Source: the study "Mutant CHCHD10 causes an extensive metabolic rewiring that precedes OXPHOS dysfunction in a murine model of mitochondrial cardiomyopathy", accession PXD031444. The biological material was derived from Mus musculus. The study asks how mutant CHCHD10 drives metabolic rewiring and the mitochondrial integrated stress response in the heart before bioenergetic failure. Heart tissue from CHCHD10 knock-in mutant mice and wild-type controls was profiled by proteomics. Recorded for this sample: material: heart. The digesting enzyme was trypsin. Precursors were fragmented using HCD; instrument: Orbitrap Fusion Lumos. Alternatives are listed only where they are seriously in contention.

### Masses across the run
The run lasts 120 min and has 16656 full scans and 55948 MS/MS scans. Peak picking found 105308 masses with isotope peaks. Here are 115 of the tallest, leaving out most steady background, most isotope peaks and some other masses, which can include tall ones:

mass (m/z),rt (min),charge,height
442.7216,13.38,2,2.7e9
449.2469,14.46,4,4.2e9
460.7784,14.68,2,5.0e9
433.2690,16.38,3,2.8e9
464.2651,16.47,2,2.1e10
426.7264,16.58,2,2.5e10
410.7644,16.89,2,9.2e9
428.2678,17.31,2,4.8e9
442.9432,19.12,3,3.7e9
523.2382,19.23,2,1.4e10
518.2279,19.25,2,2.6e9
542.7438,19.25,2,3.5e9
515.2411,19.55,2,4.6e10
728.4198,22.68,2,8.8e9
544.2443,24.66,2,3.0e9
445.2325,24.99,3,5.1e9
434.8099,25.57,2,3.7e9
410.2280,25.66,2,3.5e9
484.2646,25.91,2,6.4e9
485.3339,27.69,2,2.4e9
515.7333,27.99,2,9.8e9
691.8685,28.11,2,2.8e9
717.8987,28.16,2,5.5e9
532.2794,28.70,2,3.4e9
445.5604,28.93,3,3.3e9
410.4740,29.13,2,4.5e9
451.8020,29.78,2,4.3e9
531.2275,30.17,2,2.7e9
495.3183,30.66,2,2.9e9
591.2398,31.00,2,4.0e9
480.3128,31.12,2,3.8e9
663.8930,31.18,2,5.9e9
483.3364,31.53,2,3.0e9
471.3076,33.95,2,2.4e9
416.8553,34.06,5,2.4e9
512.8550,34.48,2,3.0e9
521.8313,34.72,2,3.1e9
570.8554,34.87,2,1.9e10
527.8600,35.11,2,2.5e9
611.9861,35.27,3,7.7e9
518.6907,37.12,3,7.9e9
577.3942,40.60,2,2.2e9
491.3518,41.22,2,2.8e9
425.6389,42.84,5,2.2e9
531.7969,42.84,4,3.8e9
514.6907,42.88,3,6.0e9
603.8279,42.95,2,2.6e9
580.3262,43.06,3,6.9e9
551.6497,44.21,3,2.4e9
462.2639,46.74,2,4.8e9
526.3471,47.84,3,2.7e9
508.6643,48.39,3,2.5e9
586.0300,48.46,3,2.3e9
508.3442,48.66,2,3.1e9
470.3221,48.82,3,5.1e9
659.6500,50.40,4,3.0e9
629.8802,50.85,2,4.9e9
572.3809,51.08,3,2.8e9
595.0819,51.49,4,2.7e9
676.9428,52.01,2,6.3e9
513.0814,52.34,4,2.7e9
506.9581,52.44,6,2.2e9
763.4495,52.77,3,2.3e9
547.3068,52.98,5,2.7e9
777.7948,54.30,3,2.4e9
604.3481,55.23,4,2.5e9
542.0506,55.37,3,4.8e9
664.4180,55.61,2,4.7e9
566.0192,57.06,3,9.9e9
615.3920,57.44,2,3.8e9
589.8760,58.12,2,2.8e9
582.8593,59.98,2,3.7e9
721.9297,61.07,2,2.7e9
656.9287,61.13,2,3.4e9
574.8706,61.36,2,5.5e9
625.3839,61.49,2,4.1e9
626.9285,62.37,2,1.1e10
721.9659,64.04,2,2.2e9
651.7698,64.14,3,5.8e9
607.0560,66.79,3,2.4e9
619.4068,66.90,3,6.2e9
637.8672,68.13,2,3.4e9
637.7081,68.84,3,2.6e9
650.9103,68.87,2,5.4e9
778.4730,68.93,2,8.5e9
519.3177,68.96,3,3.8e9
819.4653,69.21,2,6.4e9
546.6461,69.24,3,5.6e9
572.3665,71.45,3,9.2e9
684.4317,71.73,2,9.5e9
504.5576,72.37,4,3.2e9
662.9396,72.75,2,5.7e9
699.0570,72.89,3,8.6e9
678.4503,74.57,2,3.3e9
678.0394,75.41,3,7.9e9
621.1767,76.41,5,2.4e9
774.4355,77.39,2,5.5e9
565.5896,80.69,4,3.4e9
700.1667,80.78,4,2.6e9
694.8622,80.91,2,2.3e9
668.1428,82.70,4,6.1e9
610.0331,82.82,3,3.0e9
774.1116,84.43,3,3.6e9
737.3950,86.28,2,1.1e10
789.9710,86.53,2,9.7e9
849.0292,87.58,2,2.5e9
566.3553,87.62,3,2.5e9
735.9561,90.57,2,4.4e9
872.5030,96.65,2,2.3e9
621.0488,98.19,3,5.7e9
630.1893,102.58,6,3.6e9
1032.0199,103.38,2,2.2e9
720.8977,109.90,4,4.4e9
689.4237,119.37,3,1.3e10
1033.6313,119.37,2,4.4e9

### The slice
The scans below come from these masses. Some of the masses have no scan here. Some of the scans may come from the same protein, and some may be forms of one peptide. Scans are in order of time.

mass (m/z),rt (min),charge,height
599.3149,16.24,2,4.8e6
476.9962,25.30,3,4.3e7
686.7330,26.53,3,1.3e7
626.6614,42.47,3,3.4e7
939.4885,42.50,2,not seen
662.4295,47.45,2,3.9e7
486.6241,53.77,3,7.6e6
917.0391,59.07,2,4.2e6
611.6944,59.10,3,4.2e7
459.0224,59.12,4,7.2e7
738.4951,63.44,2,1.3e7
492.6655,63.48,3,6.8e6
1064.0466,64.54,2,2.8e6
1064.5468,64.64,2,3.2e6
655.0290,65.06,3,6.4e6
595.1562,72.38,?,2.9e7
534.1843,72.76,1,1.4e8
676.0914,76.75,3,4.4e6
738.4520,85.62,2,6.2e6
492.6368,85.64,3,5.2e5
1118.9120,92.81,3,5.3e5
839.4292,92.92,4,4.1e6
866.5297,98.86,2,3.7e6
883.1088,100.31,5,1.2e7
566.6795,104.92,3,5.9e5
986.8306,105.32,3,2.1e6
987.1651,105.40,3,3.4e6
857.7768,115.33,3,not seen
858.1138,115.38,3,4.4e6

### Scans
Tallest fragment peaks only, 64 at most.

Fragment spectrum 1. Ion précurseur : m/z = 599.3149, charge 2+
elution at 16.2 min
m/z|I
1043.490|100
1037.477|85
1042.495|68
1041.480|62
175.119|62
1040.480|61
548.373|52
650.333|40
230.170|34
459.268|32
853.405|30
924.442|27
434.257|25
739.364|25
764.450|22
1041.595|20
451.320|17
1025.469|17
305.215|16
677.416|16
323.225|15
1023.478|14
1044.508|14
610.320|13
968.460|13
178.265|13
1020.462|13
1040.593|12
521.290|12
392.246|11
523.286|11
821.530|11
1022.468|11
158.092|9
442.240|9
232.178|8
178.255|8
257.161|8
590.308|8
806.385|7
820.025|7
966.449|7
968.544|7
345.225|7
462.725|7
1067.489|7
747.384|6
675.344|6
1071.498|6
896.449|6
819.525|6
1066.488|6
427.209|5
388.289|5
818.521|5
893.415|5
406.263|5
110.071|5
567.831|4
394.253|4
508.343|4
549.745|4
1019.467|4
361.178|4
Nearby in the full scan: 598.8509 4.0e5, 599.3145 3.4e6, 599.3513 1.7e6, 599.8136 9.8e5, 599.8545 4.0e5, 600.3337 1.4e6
Sequence: (tmtpro)-SMSENAVR 0.99
Source protein: Mitochondrial fission factor (Mff, Q6PCP5)
Annotation: y1 175.119 | y4 459.268 | b5 853.405 | b6 924.442 | b4 739.364 | tag ion 305.215 | b3 610.320 | b1 392.246 | b2 523.286 | y1-NH3 158.092 | y4-NH3 442.240 | y2-NH3 257.161 | parent-H2O^2+ 590.308 | y7 806.385 | y3 345.225 | y6 675.344 | a6 896.449

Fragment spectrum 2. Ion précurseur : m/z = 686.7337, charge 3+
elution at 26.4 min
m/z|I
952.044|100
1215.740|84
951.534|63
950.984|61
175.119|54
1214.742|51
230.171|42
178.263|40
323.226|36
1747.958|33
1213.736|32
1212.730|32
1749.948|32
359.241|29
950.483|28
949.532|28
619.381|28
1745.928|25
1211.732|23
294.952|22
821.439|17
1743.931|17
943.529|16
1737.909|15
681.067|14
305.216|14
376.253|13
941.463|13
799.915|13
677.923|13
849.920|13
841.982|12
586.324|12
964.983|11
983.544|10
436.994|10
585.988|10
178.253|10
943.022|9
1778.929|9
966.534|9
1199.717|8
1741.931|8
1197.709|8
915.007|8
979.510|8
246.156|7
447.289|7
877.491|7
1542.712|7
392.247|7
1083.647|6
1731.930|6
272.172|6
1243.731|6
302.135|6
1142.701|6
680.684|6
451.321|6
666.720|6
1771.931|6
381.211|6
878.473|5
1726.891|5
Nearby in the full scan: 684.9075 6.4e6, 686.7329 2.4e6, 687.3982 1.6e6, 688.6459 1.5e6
Sequence: no reliable match

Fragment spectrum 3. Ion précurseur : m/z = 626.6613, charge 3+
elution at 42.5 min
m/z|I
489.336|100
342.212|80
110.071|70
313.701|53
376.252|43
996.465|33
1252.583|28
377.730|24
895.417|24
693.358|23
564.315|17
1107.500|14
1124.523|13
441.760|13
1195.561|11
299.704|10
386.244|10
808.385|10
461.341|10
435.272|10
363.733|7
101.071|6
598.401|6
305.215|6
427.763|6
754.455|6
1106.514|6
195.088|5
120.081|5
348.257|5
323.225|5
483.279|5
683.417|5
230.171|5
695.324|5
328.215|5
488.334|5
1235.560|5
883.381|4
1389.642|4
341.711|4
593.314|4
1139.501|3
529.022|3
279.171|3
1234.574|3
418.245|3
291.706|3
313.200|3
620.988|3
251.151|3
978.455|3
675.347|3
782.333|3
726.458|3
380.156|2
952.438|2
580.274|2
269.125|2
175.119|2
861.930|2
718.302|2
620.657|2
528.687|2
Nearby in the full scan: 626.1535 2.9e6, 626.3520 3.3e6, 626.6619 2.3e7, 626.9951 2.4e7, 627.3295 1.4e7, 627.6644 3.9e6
Sequence: (tmtpro)-ALHGAQTSDEERFL 0.99
Source protein: SRA stem-loop-interacting RNA-binding protein, mitochondrial (Slirp, Q9D8T7)
Annotation: b2 489.336 | b4^2+ 342.212 | imm H 110.071 | b3^2+ 313.701 | b1 376.252 | y8 996.465 | y11 1252.583 | b5^2+ 377.730 | y7 895.417 | y5 693.358 | y4 564.315 | y9-NH3 1107.500 | y9 1124.523 | b6^2+ 441.760 | y10 1195.561 | y6 808.385 | a2 461.341 | y3 435.272 | imm Q 101.071 | a3 598.401 | tag ion 305.215 | b5 754.455 | y9-H2O 1106.514 | internal HG 195.088 | imm F 120.081 | a1 348.257 | b7-H2O^2+ 483.279 | b4 683.417 | y12^2+ 695.324 | y11-NH3 1235.560 | y12 1389.642 | b9^2+ 593.314 | y2 279.171 | y11-H2O 1234.574 | y3-NH3 418.245 | parent-NH3^3+ 620.988 | internal LH 251.151 | y8-H2O 978.455 | y5-H2O 675.347 | a5 726.458 | parent-H2O^3+ 620.657

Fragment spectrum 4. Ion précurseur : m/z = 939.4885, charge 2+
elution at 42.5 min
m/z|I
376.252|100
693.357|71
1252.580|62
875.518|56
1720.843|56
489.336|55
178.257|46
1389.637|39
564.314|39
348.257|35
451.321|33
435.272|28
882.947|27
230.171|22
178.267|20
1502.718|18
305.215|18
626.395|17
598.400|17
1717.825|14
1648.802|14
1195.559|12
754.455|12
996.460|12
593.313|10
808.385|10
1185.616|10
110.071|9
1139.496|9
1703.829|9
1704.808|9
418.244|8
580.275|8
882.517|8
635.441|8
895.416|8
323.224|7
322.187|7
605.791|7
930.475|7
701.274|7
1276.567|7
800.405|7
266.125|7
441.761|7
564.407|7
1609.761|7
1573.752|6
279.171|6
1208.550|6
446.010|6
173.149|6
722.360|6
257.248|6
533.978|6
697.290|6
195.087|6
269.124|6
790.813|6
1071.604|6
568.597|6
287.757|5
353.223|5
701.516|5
Same neutral mass as scan 3, at another charge and at about the same time. Shared peaks include scan 3's y4, y5, y6, y7, y8, y10, y11 and y12.
Sequence: (tmtpro)-ALHGAQTSDEERFL 0.99
Source protein: SRA stem-loop-interacting RNA-binding protein, mitochondrial (Slirp, Q9D8T7)
Annotation: b1 376.252 | y5 693.357 | y11 1252.580 | b2 489.336 | y12 1389.637 | y4 564.314 | a1 348.257 | y3 435.272 | y13 1502.718 | tag ion 305.215 | b3 626.395 | a3 598.400 | y10 1195.559 | b5 754.455 | y8 996.460 | b9^2+ 593.313 | y6 808.385 | b9 1185.616 | imm H 110.071 | y3-NH3 418.244 | b6 882.517 | y7 895.416 | parent-H2O^2+ 930.475 | b12^2+ 800.405 | internal HGA 266.125 | y2 279.171 | b11^2+ 722.360 | internal HG 195.087

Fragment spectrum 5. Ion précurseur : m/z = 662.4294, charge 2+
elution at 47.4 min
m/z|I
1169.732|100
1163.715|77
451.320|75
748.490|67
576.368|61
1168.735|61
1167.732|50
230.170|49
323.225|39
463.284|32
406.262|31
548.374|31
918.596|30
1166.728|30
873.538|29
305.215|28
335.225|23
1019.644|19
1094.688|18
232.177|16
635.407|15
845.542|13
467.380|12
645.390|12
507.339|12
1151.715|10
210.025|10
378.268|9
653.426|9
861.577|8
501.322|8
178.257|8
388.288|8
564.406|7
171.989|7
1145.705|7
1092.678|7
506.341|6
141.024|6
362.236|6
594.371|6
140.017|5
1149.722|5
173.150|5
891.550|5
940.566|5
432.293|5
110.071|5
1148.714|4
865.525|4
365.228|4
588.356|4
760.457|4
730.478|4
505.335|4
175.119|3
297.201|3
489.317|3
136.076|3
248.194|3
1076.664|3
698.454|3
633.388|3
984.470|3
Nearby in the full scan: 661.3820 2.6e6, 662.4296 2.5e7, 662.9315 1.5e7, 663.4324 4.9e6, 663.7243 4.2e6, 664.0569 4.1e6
Sequence: (tmtpro)-TGLSPIK(tmtpro) 0.65 / (tmtpro)-TGLSPLK(tmtpro) 0.25
Mass alone cannot separate the I and L versions.
Source protein: Prostaglandin reductase-3 (Ptgr3, Q8BGC4) (or a close relative)
Annotation (first sequence): y1 451.320 | y4 748.490 | b3 576.368 | b2 463.284 | b1 406.262 | a3 548.374 | y6 918.596 | b6 873.538 | tag ion 305.215 | a6 845.542 | b4-H2O 645.390 | a1 378.268 | parent-H2O^2+ 653.426 | y5 861.577 | y2 564.406 | b5 760.457 | y4-H2O 730.478

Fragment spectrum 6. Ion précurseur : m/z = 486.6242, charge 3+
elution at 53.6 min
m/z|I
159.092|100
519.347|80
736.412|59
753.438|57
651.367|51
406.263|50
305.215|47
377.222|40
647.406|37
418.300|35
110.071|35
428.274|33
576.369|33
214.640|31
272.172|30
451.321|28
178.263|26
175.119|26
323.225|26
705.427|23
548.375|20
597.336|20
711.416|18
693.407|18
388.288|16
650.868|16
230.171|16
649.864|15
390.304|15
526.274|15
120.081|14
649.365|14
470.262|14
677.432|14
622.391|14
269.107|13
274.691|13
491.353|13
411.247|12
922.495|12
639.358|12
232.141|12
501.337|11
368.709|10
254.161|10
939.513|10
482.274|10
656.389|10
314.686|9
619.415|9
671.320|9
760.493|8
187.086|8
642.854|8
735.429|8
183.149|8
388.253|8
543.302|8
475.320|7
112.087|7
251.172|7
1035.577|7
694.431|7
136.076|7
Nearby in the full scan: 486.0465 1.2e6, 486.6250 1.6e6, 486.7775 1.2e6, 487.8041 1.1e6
Sequence: (tmtpro)-TLWPLDRPR 0.99
Source protein: Cullin-associated NEDD8-dissociated protein 2 (Cand2, Q6ZQ73)
Annotation: imm W 159.092 | b2 519.347 | y6-NH3 736.412 | y6 753.438 | b1 406.263 | tag ion 305.215 | y6^2+ 377.222 | y3 428.274 | y3^2+ 214.640 | y2 272.172 | y1 175.119 | b3 705.427 | y4-NH3 526.274 | y7^2+ 470.262 | a3 677.432 | a2 491.353 | y3-NH3 411.247 | y7-NH3 922.495 | y5-NH3 639.358 | b2-H2O 501.337 | y6-NH3^2+ 368.709 | y2-H2O 254.161 | y7 939.513 | internal PLDR 482.274 | y5 656.389 | y6-H2O 735.429 | y4 543.302 | imm R-NH3 112.087 | y8-NH3 1035.577

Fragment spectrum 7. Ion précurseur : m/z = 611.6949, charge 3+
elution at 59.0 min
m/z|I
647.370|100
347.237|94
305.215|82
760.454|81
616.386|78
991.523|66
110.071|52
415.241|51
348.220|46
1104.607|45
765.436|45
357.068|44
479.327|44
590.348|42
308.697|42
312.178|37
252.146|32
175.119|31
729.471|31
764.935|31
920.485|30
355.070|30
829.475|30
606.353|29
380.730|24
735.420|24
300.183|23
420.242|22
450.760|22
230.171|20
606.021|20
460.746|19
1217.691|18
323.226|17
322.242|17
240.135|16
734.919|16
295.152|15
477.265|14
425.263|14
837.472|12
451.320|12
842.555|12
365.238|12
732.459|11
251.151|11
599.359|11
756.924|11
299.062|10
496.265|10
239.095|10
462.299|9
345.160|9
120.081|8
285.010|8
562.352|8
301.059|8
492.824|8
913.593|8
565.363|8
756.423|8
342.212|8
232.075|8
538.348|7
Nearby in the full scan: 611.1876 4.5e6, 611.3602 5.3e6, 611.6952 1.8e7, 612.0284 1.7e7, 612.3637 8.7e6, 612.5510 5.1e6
Sequence: (tmtpro)-LGVQEC(cam)ILLVTQR 0.85
Source protein: Rho guanine nucleotide exchange factor 18 (Arhgef18, Q6P9R4)
Annotation: tag ion 305.215 | y5 616.386 | b6 991.523 | b7 1104.607 | y5^2+ 308.697 | y4^2+ 252.146 | y1 175.119 | y6 729.471 | parent-NH3^3+ isotope 606.353 | y5-NH3^2+ 300.183 | parent-NH3^3+ 606.021 | b8 1217.691 | y7 842.555 | y6^2+ 365.238 | y5-NH3 599.359

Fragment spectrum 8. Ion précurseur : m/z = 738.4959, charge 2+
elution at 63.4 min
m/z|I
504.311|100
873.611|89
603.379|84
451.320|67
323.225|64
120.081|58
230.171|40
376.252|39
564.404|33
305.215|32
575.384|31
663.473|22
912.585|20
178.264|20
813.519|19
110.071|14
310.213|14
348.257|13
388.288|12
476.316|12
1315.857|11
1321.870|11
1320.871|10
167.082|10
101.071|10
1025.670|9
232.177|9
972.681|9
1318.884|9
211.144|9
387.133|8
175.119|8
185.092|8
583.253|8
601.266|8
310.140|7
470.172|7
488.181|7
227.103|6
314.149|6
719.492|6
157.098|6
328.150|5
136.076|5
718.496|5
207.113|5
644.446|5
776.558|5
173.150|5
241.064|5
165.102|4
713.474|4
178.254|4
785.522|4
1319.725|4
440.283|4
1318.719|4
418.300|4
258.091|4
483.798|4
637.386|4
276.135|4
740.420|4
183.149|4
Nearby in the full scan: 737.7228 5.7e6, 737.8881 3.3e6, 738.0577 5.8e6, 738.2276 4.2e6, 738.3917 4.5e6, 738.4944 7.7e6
Sequence: (tmtpro)-AQVPLVIK(tmtpro) 0.99
Source protein: Cullin-associated NEDD8-dissociated protein 2 (Cand2, Q6ZQ73)
Annotation: b2 504.311 | y5 873.611 | b3 603.379 | y1 451.320 | b1 376.252 | y2 564.404 | tag ion 305.215 | a3 575.384 | y3 663.473 | b6 912.585 | b5 813.519 | internal VPL 310.213 | a1 348.257 | a2 476.316 | imm Q 101.071 | b7 1025.670 | y6 972.681 | internal PL 211.144 | y4 776.558 | a5 785.522 | internal PL-CO 183.149

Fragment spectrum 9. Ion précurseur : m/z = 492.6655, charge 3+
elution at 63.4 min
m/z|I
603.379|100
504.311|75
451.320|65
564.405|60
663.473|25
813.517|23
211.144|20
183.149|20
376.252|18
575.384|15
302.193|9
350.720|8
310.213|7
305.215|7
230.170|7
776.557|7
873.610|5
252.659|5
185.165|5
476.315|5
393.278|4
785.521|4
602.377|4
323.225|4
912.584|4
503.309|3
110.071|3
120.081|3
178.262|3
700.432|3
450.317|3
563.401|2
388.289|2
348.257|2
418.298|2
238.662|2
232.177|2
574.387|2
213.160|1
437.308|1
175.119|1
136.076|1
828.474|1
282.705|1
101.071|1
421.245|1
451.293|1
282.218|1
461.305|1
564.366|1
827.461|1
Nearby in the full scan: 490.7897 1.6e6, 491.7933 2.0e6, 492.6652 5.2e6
The same neutral mass as scan 8, in a different charge state and at about the same time. Shared peaks include scan 8's b3, b5, b6, y1, y2, y3, y4 and y5.
Sequence: (tmtpro)-AQVPLVIK(tmtpro) 0.99
Source protein: Cullin-associated NEDD8-dissociated protein 2 (Cand2, Q6ZQ73)
Annotation: b3 603.379 | b2 504.311 | y1 451.320 | y2 564.405 | y3 663.473 | b5 813.517 | internal PL 211.144 | internal PL-CO 183.149 | b1 376.252 | a3 575.384 | internal VPL 310.213 | tag ion 305.215 | y4 776.557 | y5 873.610 | internal LV-CO 185.165 | a2 476.315 | a5 785.521 | b6 912.584 | b4 700.432 | a1 348.257 | internal LV 213.160 | y5^2+ 437.308 | y2^2+ 282.705 | imm Q 101.071

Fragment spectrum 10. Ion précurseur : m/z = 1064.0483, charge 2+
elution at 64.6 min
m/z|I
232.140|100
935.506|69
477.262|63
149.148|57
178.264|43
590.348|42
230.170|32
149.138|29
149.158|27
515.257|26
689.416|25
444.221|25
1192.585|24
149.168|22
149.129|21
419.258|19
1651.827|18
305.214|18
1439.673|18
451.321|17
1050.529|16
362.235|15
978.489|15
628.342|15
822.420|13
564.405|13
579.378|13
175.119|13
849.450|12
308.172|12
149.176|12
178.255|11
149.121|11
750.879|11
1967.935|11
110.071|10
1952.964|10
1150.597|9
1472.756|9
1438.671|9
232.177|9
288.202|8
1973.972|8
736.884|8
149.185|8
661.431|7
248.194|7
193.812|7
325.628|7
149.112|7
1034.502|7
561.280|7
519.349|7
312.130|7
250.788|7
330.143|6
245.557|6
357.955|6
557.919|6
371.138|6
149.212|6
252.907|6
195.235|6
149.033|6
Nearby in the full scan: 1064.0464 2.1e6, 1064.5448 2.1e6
Sequence: (tmtpro)-GDLVC(cam)EVDLGHLAPDGR 0.99
Source protein: Prostaglandin reductase-3 (Ptgr3, Q8BGC4)
Annotation: y2 232.140 | y9 935.506 | b2 477.262 | b3 590.348 | y5 515.257 | b4 689.416 | y4 444.221 | b8 1192.585 | tag ion 305.214 | y10 1050.529 | b1 362.235 | b6 978.489 | y6 628.342 | y8 822.420 | y1 175.119 | b5 849.450 | internal LGH 308.172 | imm H 110.071 | b16 1952.964 | y13 1438.671 | y3-NH3 330.143

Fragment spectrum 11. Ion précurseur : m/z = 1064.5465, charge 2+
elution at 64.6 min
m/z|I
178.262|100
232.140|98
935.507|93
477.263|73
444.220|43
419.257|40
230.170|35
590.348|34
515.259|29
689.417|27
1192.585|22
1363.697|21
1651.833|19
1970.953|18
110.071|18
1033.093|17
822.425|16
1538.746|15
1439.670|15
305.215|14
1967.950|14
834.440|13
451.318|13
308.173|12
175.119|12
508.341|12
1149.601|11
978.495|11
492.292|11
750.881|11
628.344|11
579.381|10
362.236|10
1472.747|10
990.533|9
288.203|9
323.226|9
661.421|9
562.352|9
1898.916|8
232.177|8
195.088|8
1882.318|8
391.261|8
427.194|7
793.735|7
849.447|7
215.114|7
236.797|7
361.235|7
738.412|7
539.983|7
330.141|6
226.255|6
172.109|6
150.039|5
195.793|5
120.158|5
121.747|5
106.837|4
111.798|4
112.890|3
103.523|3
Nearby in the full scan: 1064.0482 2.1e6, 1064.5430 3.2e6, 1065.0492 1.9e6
Sequence: (tmtpro)-GDLVC(cam)EVDLGHLAPDGR as its M+1 isotope 0.99
Source protein: Prostaglandin reductase-3 (Ptgr3, Q8BGC4)
Annotation: y2 232.140 | y9 935.507 | b2 477.263 | y4 444.220 | b3 590.348 | y5 515.259 | b4 689.417 | b8 1192.585 | imm H 110.071 | y8 822.425 | tag ion 305.215 | internal LGH 308.173 | y1 175.119 | y11 1149.601 | b6 978.495 | y6 628.344 | b1 362.236 | a4 661.421 | a3 562.352 | internal GH 195.088 | y4-NH3 427.194 | b5 849.447 | y2-NH3 215.114 | y3-NH3 330.141

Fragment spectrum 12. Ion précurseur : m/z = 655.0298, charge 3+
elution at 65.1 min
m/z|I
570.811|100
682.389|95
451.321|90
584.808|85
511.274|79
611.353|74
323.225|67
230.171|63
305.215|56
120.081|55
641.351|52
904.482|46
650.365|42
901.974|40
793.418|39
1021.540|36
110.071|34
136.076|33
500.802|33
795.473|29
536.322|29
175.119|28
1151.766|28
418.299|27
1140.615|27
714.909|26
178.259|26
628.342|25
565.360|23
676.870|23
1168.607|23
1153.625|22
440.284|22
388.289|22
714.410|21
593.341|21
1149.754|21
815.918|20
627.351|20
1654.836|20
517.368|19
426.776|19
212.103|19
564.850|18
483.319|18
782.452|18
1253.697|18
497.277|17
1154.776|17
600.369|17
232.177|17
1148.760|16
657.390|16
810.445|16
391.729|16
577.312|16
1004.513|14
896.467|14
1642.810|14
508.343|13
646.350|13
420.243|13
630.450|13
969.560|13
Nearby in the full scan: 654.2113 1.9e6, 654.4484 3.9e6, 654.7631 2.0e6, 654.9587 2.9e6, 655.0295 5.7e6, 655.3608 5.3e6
Sequence: (tmtpro)-RDSFPNFLAC(cam)K(tmtpro) 0.98
Source protein: NADH dehydrogenase [ubiquinone] 1 beta subcomplex subunit 7 (Ndufb7, Q9CR61)
Annotation: y3 682.389 | y1 451.321 | b7^2+ 584.808 | b6^2+ 511.274 | y2 611.353 | tag ion 305.215 | imm F 120.081 | b8^2+ 641.351 | b4-NH3 793.418 | b6 1021.540 | y4 795.473 | a7 1140.615 | b9^2+ 676.870 | b7 1168.607 | y2-H2O 593.341 | a4 782.452 | b4 810.445 | b6-NH3 1004.513 | b3-NH3 646.350

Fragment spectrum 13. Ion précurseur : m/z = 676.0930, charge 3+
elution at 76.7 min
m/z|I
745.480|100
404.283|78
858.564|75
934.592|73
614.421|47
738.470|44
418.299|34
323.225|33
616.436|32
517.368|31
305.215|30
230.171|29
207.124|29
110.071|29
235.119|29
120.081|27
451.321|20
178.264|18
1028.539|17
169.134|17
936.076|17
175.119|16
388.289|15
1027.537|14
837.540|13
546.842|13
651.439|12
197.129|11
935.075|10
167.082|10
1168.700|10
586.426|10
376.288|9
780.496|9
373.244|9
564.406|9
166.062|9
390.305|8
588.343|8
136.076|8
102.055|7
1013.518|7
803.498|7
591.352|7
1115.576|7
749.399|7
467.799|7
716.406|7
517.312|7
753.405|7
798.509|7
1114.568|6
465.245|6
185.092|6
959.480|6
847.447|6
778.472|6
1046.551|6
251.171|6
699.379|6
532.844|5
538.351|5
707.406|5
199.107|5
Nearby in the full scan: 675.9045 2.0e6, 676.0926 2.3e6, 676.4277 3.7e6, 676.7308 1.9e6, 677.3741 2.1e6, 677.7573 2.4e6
Sequence: (tmtpro)-LVVELPHPVSSK(tmtpro)L 0.99
Source protein: Prostaglandin reductase-3 (Ptgr3, Q8BGC4)
Annotation: b4 745.480 | b5 858.564 | y6 934.592 | y4 738.470 | b1 418.299 | b3 616.436 | b2 517.368 | tag ion 305.215 | internal PH-CO 207.124 | imm H 110.071 | internal PH 235.119 | internal PV-CO 169.134 | y5 837.540 | b7^2+ 546.842 | y3 651.439 | internal PV 197.129 | y8 1168.700 | y2 564.406 | a1 390.305 | imm E 102.055 | internal PVSSK(tmtpro) 803.498 | y6^2+ 467.799

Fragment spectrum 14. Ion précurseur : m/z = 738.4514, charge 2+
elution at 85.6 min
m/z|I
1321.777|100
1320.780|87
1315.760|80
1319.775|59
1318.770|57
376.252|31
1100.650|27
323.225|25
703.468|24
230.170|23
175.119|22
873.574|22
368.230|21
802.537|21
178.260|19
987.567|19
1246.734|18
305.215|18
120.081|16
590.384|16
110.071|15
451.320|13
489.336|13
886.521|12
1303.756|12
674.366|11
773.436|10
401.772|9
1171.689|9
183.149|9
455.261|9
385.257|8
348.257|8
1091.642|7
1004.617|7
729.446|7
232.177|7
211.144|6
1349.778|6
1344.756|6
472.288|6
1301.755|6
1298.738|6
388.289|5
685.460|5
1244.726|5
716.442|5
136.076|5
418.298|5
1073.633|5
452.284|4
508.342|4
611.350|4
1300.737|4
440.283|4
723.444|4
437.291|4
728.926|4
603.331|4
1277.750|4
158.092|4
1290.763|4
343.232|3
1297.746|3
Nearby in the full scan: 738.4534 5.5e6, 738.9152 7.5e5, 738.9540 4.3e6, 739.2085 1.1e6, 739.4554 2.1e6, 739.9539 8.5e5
Sequence: (tmtpro)-ALTLVAMSPLR 0.99
Source protein: Cullin-associated NEDD8-dissociated protein 2 (Cand2, Q6ZQ73)
Annotation: b1 376.252 | y10 1100.650 | b4 703.468 | y1 175.119 | b6 873.574 | y3-NH3 368.230 | b5 802.537 | y9 987.567 | tag ion 305.215 | b3 590.384 | b2 489.336 | y8 886.521 | y6 674.366 | y7 773.436 | y4-NH3 455.261 | y3 385.257 | a1 348.257 | b8 1091.642 | b7 1004.617 | parent-H2O^2+ 729.446 | y4 472.288 | b4-H2O 685.460 | b8-H2O 1073.633 | y5 603.331 | y1-NH3 158.092

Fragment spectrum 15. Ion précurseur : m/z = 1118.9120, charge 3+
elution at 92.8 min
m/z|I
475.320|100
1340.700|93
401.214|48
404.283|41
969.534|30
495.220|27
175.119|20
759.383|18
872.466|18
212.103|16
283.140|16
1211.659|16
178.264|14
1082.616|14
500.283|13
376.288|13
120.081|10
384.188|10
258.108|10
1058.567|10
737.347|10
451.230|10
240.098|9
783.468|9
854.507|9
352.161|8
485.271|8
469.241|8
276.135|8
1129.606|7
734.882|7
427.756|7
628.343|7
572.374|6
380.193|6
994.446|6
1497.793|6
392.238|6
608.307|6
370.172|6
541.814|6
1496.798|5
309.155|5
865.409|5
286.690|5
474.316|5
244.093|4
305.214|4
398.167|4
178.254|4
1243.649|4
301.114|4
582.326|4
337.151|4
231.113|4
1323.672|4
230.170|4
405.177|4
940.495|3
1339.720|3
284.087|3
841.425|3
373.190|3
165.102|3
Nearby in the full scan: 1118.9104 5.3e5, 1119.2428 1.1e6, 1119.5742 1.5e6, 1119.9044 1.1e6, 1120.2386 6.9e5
Sequence: (tmtpro)-VAPPNADLEQEFQDGVPNASVIMQVPER 0.90
Source protein: Mitochondrial fission factor (Mff, Q6PCP5)
Annotation: b2 475.320 | y12 1340.700 | y3 401.214 | b1 404.283 | b7 969.534 | internal PPNAD 495.220 | y1 175.119 | y6 759.383 | y7 872.466 | internal PN 212.103 | internal PNA 283.140 | b9 1211.659 | b8 1082.616 | y4 500.283 | a1 376.288 | imm F 120.081 | y3-NH3 384.188 | internal EQ 258.108 | y9 1058.567 | internal EQ-H2O 240.098 | b5 783.468 | b6 854.507 | internal PNASV 469.241 | internal FQ 276.135 | y10 1129.606 | y5 628.343 | b3 572.374 | y6^2+ 380.193 | y14 isotope 1497.793 | internal PPNADL 608.307 | internal PNAS 370.172 | y14 1496.798 | internal PPN 309.155 | internal QD 244.093 | tag ion 305.214 | internal PNAD 398.167 | y11 1243.649 | internal NAD 301.114 | internal PNASVI 582.326 | y12-NH3 1323.672 | internal QEF 405.177 | b10 1339.720 | internal IMQ 373.190

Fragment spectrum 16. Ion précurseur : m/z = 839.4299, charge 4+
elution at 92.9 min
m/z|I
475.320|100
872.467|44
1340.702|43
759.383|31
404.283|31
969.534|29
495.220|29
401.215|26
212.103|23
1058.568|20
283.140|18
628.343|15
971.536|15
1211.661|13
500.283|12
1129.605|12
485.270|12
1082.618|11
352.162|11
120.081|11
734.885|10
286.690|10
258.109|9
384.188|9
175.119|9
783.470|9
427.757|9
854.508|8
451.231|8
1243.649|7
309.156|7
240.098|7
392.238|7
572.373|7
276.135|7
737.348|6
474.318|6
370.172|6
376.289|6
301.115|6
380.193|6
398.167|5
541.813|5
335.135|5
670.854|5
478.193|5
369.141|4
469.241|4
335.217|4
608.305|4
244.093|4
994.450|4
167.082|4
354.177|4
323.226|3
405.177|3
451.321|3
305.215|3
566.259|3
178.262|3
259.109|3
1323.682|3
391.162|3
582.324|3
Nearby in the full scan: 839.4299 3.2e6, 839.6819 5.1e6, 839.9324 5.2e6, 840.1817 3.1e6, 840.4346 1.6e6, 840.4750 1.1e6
The same neutral mass as scan 15, in a different charge state and at about the same time. Shared peaks include scan 15's y5, y6, y6^2+, y7, y9, y10, y11 and y12.
Sequence: (tmtpro)-VAPPNADLEQEFQDGVPNASVIMQVPER 0.99
Source protein: Mitochondrial fission factor (Mff, Q6PCP5)
Annotation: b2 475.320 | y7 872.467 | y12 1340.702 | y6 759.383 | b1 404.283 | b7 969.534 | internal PPNAD 495.220 | y3 401.215 | internal PN 212.103 | y9 1058.568 | internal PNA 283.140 | y5 628.343 | y8 971.536 | b9 1211.661 | y4 500.283 | y10 1129.605 | b8 1082.618 | imm F 120.081 | internal EQ 258.109 | y3-NH3 384.188 | y1 175.119 | b5 783.470 | b6 854.508 | y11 1243.649 | internal PPN 309.156 | internal EQ-H2O 240.098 | b3 572.373 | internal FQ 276.135 | internal PNAS 370.172 | a1 376.289 | internal NAD 301.115 | y6^2+ 380.193 | internal PNAD 398.167 | y12^2+ 670.854 | internal PNASV 469.241 | internal PPNADL 608.305 | internal QD 244.093 | internal QEF 405.177 | tag ion 305.215 | y12-NH3 1323.682 | internal FQD 391.162 | internal PNASVI 582.324

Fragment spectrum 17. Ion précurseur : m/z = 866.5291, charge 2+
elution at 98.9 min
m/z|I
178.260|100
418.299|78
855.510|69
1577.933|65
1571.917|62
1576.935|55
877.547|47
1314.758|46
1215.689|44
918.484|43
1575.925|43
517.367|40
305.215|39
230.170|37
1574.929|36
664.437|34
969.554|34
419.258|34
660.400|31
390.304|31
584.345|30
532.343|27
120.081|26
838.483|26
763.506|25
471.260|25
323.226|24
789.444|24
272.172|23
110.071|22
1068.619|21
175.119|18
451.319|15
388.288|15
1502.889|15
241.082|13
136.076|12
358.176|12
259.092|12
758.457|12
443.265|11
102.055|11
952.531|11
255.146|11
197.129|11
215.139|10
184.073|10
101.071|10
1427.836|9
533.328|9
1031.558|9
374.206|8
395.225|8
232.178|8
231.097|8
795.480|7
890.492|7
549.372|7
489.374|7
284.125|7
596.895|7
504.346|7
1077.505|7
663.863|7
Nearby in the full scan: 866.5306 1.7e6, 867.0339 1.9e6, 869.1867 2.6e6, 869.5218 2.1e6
Sequence: (tmtpro)-LVFVNPPYLLPR 0.99
Source protein: Cullin-associated NEDD8-dissociated protein 2 (Cand2, Q6ZQ73)
Annotation: b1 418.299 | y7 855.510 | b5 877.547 | y11 1314.758 | y10 1215.689 | b2 517.367 | tag ion 305.215 | b3 664.437 | y8 969.554 | a1 390.304 | internal PPYLL 584.345 | imm F 120.081 | y7-NH3 838.483 | b4 763.506 | internal PPYL 471.260 | y2 272.172 | y9 1068.619 | y1 175.119 | imm Y 136.076 | internal PPY 358.176 | y6 758.457 | y8-NH3 952.531 | y2-NH3 255.146 | internal PYL 374.206 | a2 489.374

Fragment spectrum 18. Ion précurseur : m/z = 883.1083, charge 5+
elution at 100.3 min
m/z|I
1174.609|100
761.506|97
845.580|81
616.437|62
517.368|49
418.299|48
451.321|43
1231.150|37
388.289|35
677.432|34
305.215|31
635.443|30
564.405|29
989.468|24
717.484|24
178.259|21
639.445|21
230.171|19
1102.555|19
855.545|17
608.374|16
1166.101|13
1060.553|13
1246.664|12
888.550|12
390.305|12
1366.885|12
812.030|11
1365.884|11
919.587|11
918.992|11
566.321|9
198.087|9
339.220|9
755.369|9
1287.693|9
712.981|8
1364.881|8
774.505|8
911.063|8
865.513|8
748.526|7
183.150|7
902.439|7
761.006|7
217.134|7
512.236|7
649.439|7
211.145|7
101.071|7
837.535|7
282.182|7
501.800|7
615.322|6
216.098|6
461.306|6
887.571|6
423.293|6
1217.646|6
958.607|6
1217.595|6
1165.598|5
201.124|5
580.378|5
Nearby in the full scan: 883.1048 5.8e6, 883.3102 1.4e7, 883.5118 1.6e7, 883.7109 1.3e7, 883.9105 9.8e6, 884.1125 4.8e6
Sequence: (tmtpro)-IVVTGNNEDISFSRPADLDLIQSTPFK(tmtpro)PLALK(tmtpro) 0.99
Source protein: Mitochondrial fission factor (Mff, Q6PCP5)
Annotation: b19^2+ 1174.609 | y8^2+ 761.506 | y5 845.580 | b3 616.437 | b2 517.368 | b1 418.299 | y1 451.321 | b20^2+ 1231.150 | internal PFK(tmtpro) 677.432 | tag ion 305.215 | y3 635.443 | y2 564.405 | b4 717.484 | y6^2+ 639.445 | y10^2+ 855.545 | b19-NH3^2+ 1166.101 | b17^2+ 1060.553 | b9 1246.664 | b6 888.550 | a1 390.305 | y9^2+ 812.030 | b14^2+ 918.992 | internal QS-H2O 198.087 | b21^2+ 1287.693 | y7^2+ 712.981 | b5 774.505 | y11-NH3^2+ 911.063 | y4 748.526 | internal PL-CO 183.150 | internal PADLD 512.236 | internal PL 211.145 | imm Q 101.071 | internal PLA 282.182 | internal QS 216.098 | internal PFK(tmtpro)PL 887.571 | y5^2+ 423.293 | internal PFK(tmtpro)PLA 958.607 | b19-H2O^2+ 1165.598 | internal VT 201.124 | internal FK(tmtpro) 580.378

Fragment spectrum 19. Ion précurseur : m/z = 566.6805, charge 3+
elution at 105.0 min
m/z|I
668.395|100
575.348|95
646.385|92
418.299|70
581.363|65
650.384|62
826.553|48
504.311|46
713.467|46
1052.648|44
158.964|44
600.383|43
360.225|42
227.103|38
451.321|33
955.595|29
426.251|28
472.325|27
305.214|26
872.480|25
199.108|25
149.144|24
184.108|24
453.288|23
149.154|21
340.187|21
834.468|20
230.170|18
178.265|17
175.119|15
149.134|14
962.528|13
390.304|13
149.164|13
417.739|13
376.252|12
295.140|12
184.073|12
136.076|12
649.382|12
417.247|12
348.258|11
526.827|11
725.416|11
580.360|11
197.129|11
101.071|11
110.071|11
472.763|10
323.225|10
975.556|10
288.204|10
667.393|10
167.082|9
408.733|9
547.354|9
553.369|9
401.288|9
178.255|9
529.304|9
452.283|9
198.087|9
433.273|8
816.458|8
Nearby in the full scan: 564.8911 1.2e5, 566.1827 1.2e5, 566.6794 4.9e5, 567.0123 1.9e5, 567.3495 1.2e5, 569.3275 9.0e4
Sequence: (tmtpro)-AGAAAPELLQALLR 0.99
Source protein: Nuclear factor NF-kappa-B p100 subunit (Nfkb2, Q9WTK5)
Annotation: b4 575.348 | b5 646.385 | y7 826.553 | b3 504.311 | y6 713.467 | y9 1052.648 | y5 600.383 | y8 955.595 | y4 472.325 | tag ion 305.214 | b7 872.480 | internal PEL 340.187 | y1 175.119 | b1 376.252 | a1 348.258 | y9^2+ 526.827 | imm Q 101.071 | y2 288.204 | a4 547.354 | y3 401.288 | b2 433.273

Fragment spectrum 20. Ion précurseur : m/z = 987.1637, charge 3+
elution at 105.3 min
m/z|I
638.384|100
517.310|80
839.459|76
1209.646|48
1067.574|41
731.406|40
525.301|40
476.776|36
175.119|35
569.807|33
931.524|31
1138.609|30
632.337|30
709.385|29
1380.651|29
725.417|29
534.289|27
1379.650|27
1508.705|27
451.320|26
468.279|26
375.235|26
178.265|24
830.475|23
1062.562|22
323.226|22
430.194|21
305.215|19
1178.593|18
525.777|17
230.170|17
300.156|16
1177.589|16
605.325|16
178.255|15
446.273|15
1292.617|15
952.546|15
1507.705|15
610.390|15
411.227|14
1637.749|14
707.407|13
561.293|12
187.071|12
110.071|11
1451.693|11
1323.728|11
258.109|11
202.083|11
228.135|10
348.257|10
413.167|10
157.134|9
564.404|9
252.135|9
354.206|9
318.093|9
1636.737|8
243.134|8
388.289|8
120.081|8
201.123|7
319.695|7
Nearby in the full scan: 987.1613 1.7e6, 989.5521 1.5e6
Sequence: (tmtpro)-YGISNLDAAIEGASDDMTVVDAASLR as its M+1 isotope 0.99
Source protein: Mitochondrial fission factor (Mff, Q6PCP5)
Annotation: b3 638.384 | y5 517.310 | b5 839.459 | b9 1209.646 | b7 1067.574 | y7 731.406 | b2 525.301 | y1 175.119 | y9 931.524 | b8 1138.609 | y6 632.337 | y13 isotope 1380.651 | b4 725.417 | y13 1379.650 | y15 isotope 1508.705 | b1 468.279 | y3 375.235 | y8 830.475 | y10 1062.562 | internal SNLD 430.194 | tag ion 305.215 | y11 isotope 1178.593 | internal LDA 300.156 | y11 1177.589 | y4 446.273 | y12 1292.617 | b6 952.546 | y15 1507.705 | a3 610.390 | y16 isotope 1637.749 | b4-H2O 707.407 | internal DA 187.071 | internal DAA 258.109 | internal SN 202.083 | internal NL 228.135 | internal SDD 318.093 | y16 1636.737 | internal IE 243.134 | internal IS 201.123

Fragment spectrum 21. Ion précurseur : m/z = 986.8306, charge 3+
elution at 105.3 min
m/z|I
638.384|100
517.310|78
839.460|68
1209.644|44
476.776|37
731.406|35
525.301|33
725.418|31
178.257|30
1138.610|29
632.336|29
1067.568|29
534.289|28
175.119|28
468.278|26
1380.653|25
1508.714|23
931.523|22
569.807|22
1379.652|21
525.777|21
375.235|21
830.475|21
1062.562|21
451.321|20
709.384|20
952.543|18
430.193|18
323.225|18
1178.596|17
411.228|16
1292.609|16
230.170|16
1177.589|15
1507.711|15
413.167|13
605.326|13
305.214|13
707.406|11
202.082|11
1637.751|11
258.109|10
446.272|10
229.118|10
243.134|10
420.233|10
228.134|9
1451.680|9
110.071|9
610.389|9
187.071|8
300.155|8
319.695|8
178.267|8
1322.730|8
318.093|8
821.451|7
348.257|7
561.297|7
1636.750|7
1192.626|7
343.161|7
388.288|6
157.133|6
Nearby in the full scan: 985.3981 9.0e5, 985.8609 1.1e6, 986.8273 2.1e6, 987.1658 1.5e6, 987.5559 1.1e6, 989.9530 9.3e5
Sequence: (tmtpro)-YGISNLDAAIEGASDDMTVVDAASLR 0.99
Source protein: Mitochondrial fission factor (Mff, Q6PCP5)
Annotation: b3 638.384 | y5 517.310 | b5 839.460 | b9 1209.644 | y7 731.406 | b2 525.301 | b4 725.418 | b8 1138.610 | y6 632.336 | b7 1067.568 | y1 175.119 | b1 468.278 | y13 isotope 1380.653 | y15 isotope 1508.714 | y9 931.523 | y13 1379.652 | y3 375.235 | y8 830.475 | y10 1062.562 | b6 952.543 | internal SNLD 430.193 | y11 isotope 1178.596 | y12 1292.609 | y11 1177.589 | y15 1507.711 | tag ion 305.214 | b4-H2O 707.406 | internal SN 202.082 | y16 isotope 1637.751 | internal DAA 258.109 | y4 446.272 | internal LD 229.118 | internal IE 243.134 | internal NL 228.134 | a3 610.389 | internal DA 187.071 | internal LDA 300.155 | b10 1322.730 | internal SDD 318.093 | b5-H2O 821.451 | y16 1636.750 | b9-NH3 1192.626 | internal NLD 343.161

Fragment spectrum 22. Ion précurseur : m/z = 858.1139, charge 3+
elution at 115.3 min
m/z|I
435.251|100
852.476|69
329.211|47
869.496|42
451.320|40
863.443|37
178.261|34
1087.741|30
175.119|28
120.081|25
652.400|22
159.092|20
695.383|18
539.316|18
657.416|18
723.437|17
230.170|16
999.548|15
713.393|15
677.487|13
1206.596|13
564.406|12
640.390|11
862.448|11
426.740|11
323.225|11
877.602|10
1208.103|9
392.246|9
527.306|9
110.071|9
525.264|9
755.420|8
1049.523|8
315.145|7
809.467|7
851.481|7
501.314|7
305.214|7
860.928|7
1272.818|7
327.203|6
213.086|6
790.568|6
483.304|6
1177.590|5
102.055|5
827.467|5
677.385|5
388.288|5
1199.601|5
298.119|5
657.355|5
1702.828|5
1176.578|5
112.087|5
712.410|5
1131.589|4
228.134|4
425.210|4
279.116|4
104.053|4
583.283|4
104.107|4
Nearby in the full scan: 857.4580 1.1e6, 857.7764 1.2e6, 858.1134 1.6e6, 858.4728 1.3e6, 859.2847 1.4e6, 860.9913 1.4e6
Sequence: (tmtpro)-SFIAEFMESLQDPDLNVRR as its M+1 isotope 0.95
Source protein: Cullin-associated NEDD8-dissociated protein 2 (Cand2, Q6ZQ73)
Annotation: y7^2+ 435.251 | b5 852.476 | y5^2+ 329.211 | y7 869.496 | y1 175.119 | imm F 120.081 | b3 652.400 | internal PDLNVR 695.383 | b2 539.316 | y5 657.416 | b4 723.437 | b6 999.548 | y5-NH3 640.390 | y7-NH3^2+ 426.740 | b1 392.246 | y4-NH3 527.306 | y6-NH3 755.420 | y7-H2O 851.481 | tag ion 305.214 | internal LNV 327.203 | internal DP 213.086 | internal LNVR 483.304 | imm E 102.055 | b12 1702.828 | imm R-NH3 112.087 | internal LN 228.134 | internal FM 279.116 | imm M 104.053

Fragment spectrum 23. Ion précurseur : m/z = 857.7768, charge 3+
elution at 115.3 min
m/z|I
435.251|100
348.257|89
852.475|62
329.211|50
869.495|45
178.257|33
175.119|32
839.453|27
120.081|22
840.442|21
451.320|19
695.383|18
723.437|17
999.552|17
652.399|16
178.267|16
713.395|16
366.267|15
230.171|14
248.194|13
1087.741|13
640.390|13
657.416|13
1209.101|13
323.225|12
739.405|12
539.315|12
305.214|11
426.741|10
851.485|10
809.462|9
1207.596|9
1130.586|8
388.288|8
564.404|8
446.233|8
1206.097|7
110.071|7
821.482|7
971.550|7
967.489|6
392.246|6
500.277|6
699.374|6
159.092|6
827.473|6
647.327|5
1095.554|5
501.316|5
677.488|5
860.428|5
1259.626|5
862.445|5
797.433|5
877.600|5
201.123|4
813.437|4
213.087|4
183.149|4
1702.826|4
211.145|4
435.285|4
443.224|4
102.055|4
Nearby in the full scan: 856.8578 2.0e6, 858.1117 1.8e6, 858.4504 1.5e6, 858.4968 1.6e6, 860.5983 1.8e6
Sequence: (tmtpro)-SFIAEFMESLQDPDLNVRR 0.99
Source protein: Cullin-associated NEDD8-dissociated protein 2 (Cand2, Q6ZQ73)
Annotation: y7^2+ 435.251 | b5 852.475 | y5^2+ 329.211 | y7 869.495 | y1 175.119 | imm F 120.081 | internal PDLNVR 695.383 | b4 723.437 | b6 999.552 | b3 652.399 | y5-NH3 640.390 | y5 657.416 | b2 539.315 | tag ion 305.214 | y7-NH3^2+ 426.741 | y7-H2O 851.485 | b7 1130.586 | a6 971.550 | y8-NH3 967.489 | b1 392.246 | y9-NH3 1095.554 | y14^2+ 860.428 | b8 1259.626 | internal SL 201.123 | internal DP 213.087 | b12 1702.826 | imm E 102.055

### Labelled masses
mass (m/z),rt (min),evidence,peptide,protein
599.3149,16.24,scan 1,(tmtpro)-SMSENAVR,Mff
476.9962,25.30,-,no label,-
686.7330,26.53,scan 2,no label,-
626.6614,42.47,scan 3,(tmtpro)-ALHGAQTSDEERFL,Slirp
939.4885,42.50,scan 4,(tmtpro)-ALHGAQTSDEERFL,Slirp
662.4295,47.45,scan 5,(tmtpro)-TGLSPIK(tmtpro) (I or L uncertain),Ptgr3 (or a close relative)
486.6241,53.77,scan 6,(tmtpro)-TLWPLDRPR,Cand2
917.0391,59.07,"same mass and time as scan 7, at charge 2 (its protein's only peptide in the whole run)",(tmtpro)-LGVQEC(cam)ILLVTQR,Arhgef18 (rests on one peptide)
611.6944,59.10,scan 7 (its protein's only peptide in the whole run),(tmtpro)-LGVQEC(cam)ILLVTQR,Arhgef18 (rests on one peptide)
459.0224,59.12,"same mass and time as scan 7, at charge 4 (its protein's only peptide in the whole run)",(tmtpro)-LGVQEC(cam)ILLVTQR,Arhgef18 (rests on one peptide)
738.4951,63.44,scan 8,(tmtpro)-AQVPLVIK(tmtpro),Cand2
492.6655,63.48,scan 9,(tmtpro)-AQVPLVIK(tmtpro),Cand2
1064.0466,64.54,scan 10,(tmtpro)-GDLVC(cam)EVDLGHLAPDGR,Ptgr3
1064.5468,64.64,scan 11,(tmtpro)-GDLVC(cam)EVDLGHLAPDGR as its M+1 isotope,Ptgr3
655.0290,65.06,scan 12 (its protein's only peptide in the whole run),(tmtpro)-RDSFPNFLAC(cam)K(tmtpro),Ndufb7 (rests on one peptide)
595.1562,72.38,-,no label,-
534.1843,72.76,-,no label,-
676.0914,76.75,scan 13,(tmtpro)-LVVELPHPVSSK(tmtpro)L,Ptgr3
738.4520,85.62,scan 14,(tmtpro)-ALTLVAMSPLR,Cand2
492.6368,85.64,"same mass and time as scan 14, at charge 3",(tmtpro)-ALTLVAMSPLR,Cand2
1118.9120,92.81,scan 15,(tmtpro)-VAPPNADLEQEFQDGVPNASVIMQVPER,Mff
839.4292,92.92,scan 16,(tmtpro)-VAPPNADLEQEFQDGVPNASVIMQVPER,Mff
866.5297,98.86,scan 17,(tmtpro)-LVFVNPPYLLPR,Cand2
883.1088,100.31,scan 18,(tmtpro)-IVVTGNNEDISFSRPADLDLIQSTPFK(tmtpro)PLALK(tmtpro),Mff
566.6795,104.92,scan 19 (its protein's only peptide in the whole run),(tmtpro)-AGAAAPELLQALLR,Nfkb2 (rests on one peptide)
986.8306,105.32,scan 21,(tmtpro)-YGISNLDAAIEGASDDMTVVDAASLR,Mff
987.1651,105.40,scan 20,(tmtpro)-YGISNLDAAIEGASDDMTVVDAASLR as its M+1 isotope,Mff
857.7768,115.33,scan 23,(tmtpro)-SFIAEFMESLQDPDLNVRR,Cand2
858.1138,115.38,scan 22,(tmtpro)-SFIAEFMESLQDPDLNVRR as its M+1 isotope,Cand2

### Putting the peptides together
- Scans 1, 15, 16, 18, 20 and 21: 4 peptides of Mitochondrial fission factor (Mff, Q6PCP5). These scans cover residues 29-88, 129-136 and 221-246 of its 291 residues.
- Scans 5, 10, 11 and 13: 3 peptides of Prostaglandin reductase-3 (Ptgr3, Q8BGC4). These scans cover residues 279-285, 326-342 and 365-377 of its 377 residues. 1 of the peptides could also come from a close relative.
- Scans 6, 8, 9, 14, 17, 22 and 23: 5 peptides of Cullin-associated NEDD8-dissociated protein 2 (Cand2, Q6ZQ73). These scans cover residues 431-438, 550-558, 632-642, 962-973 and 1010-1028 of its 1235 residues.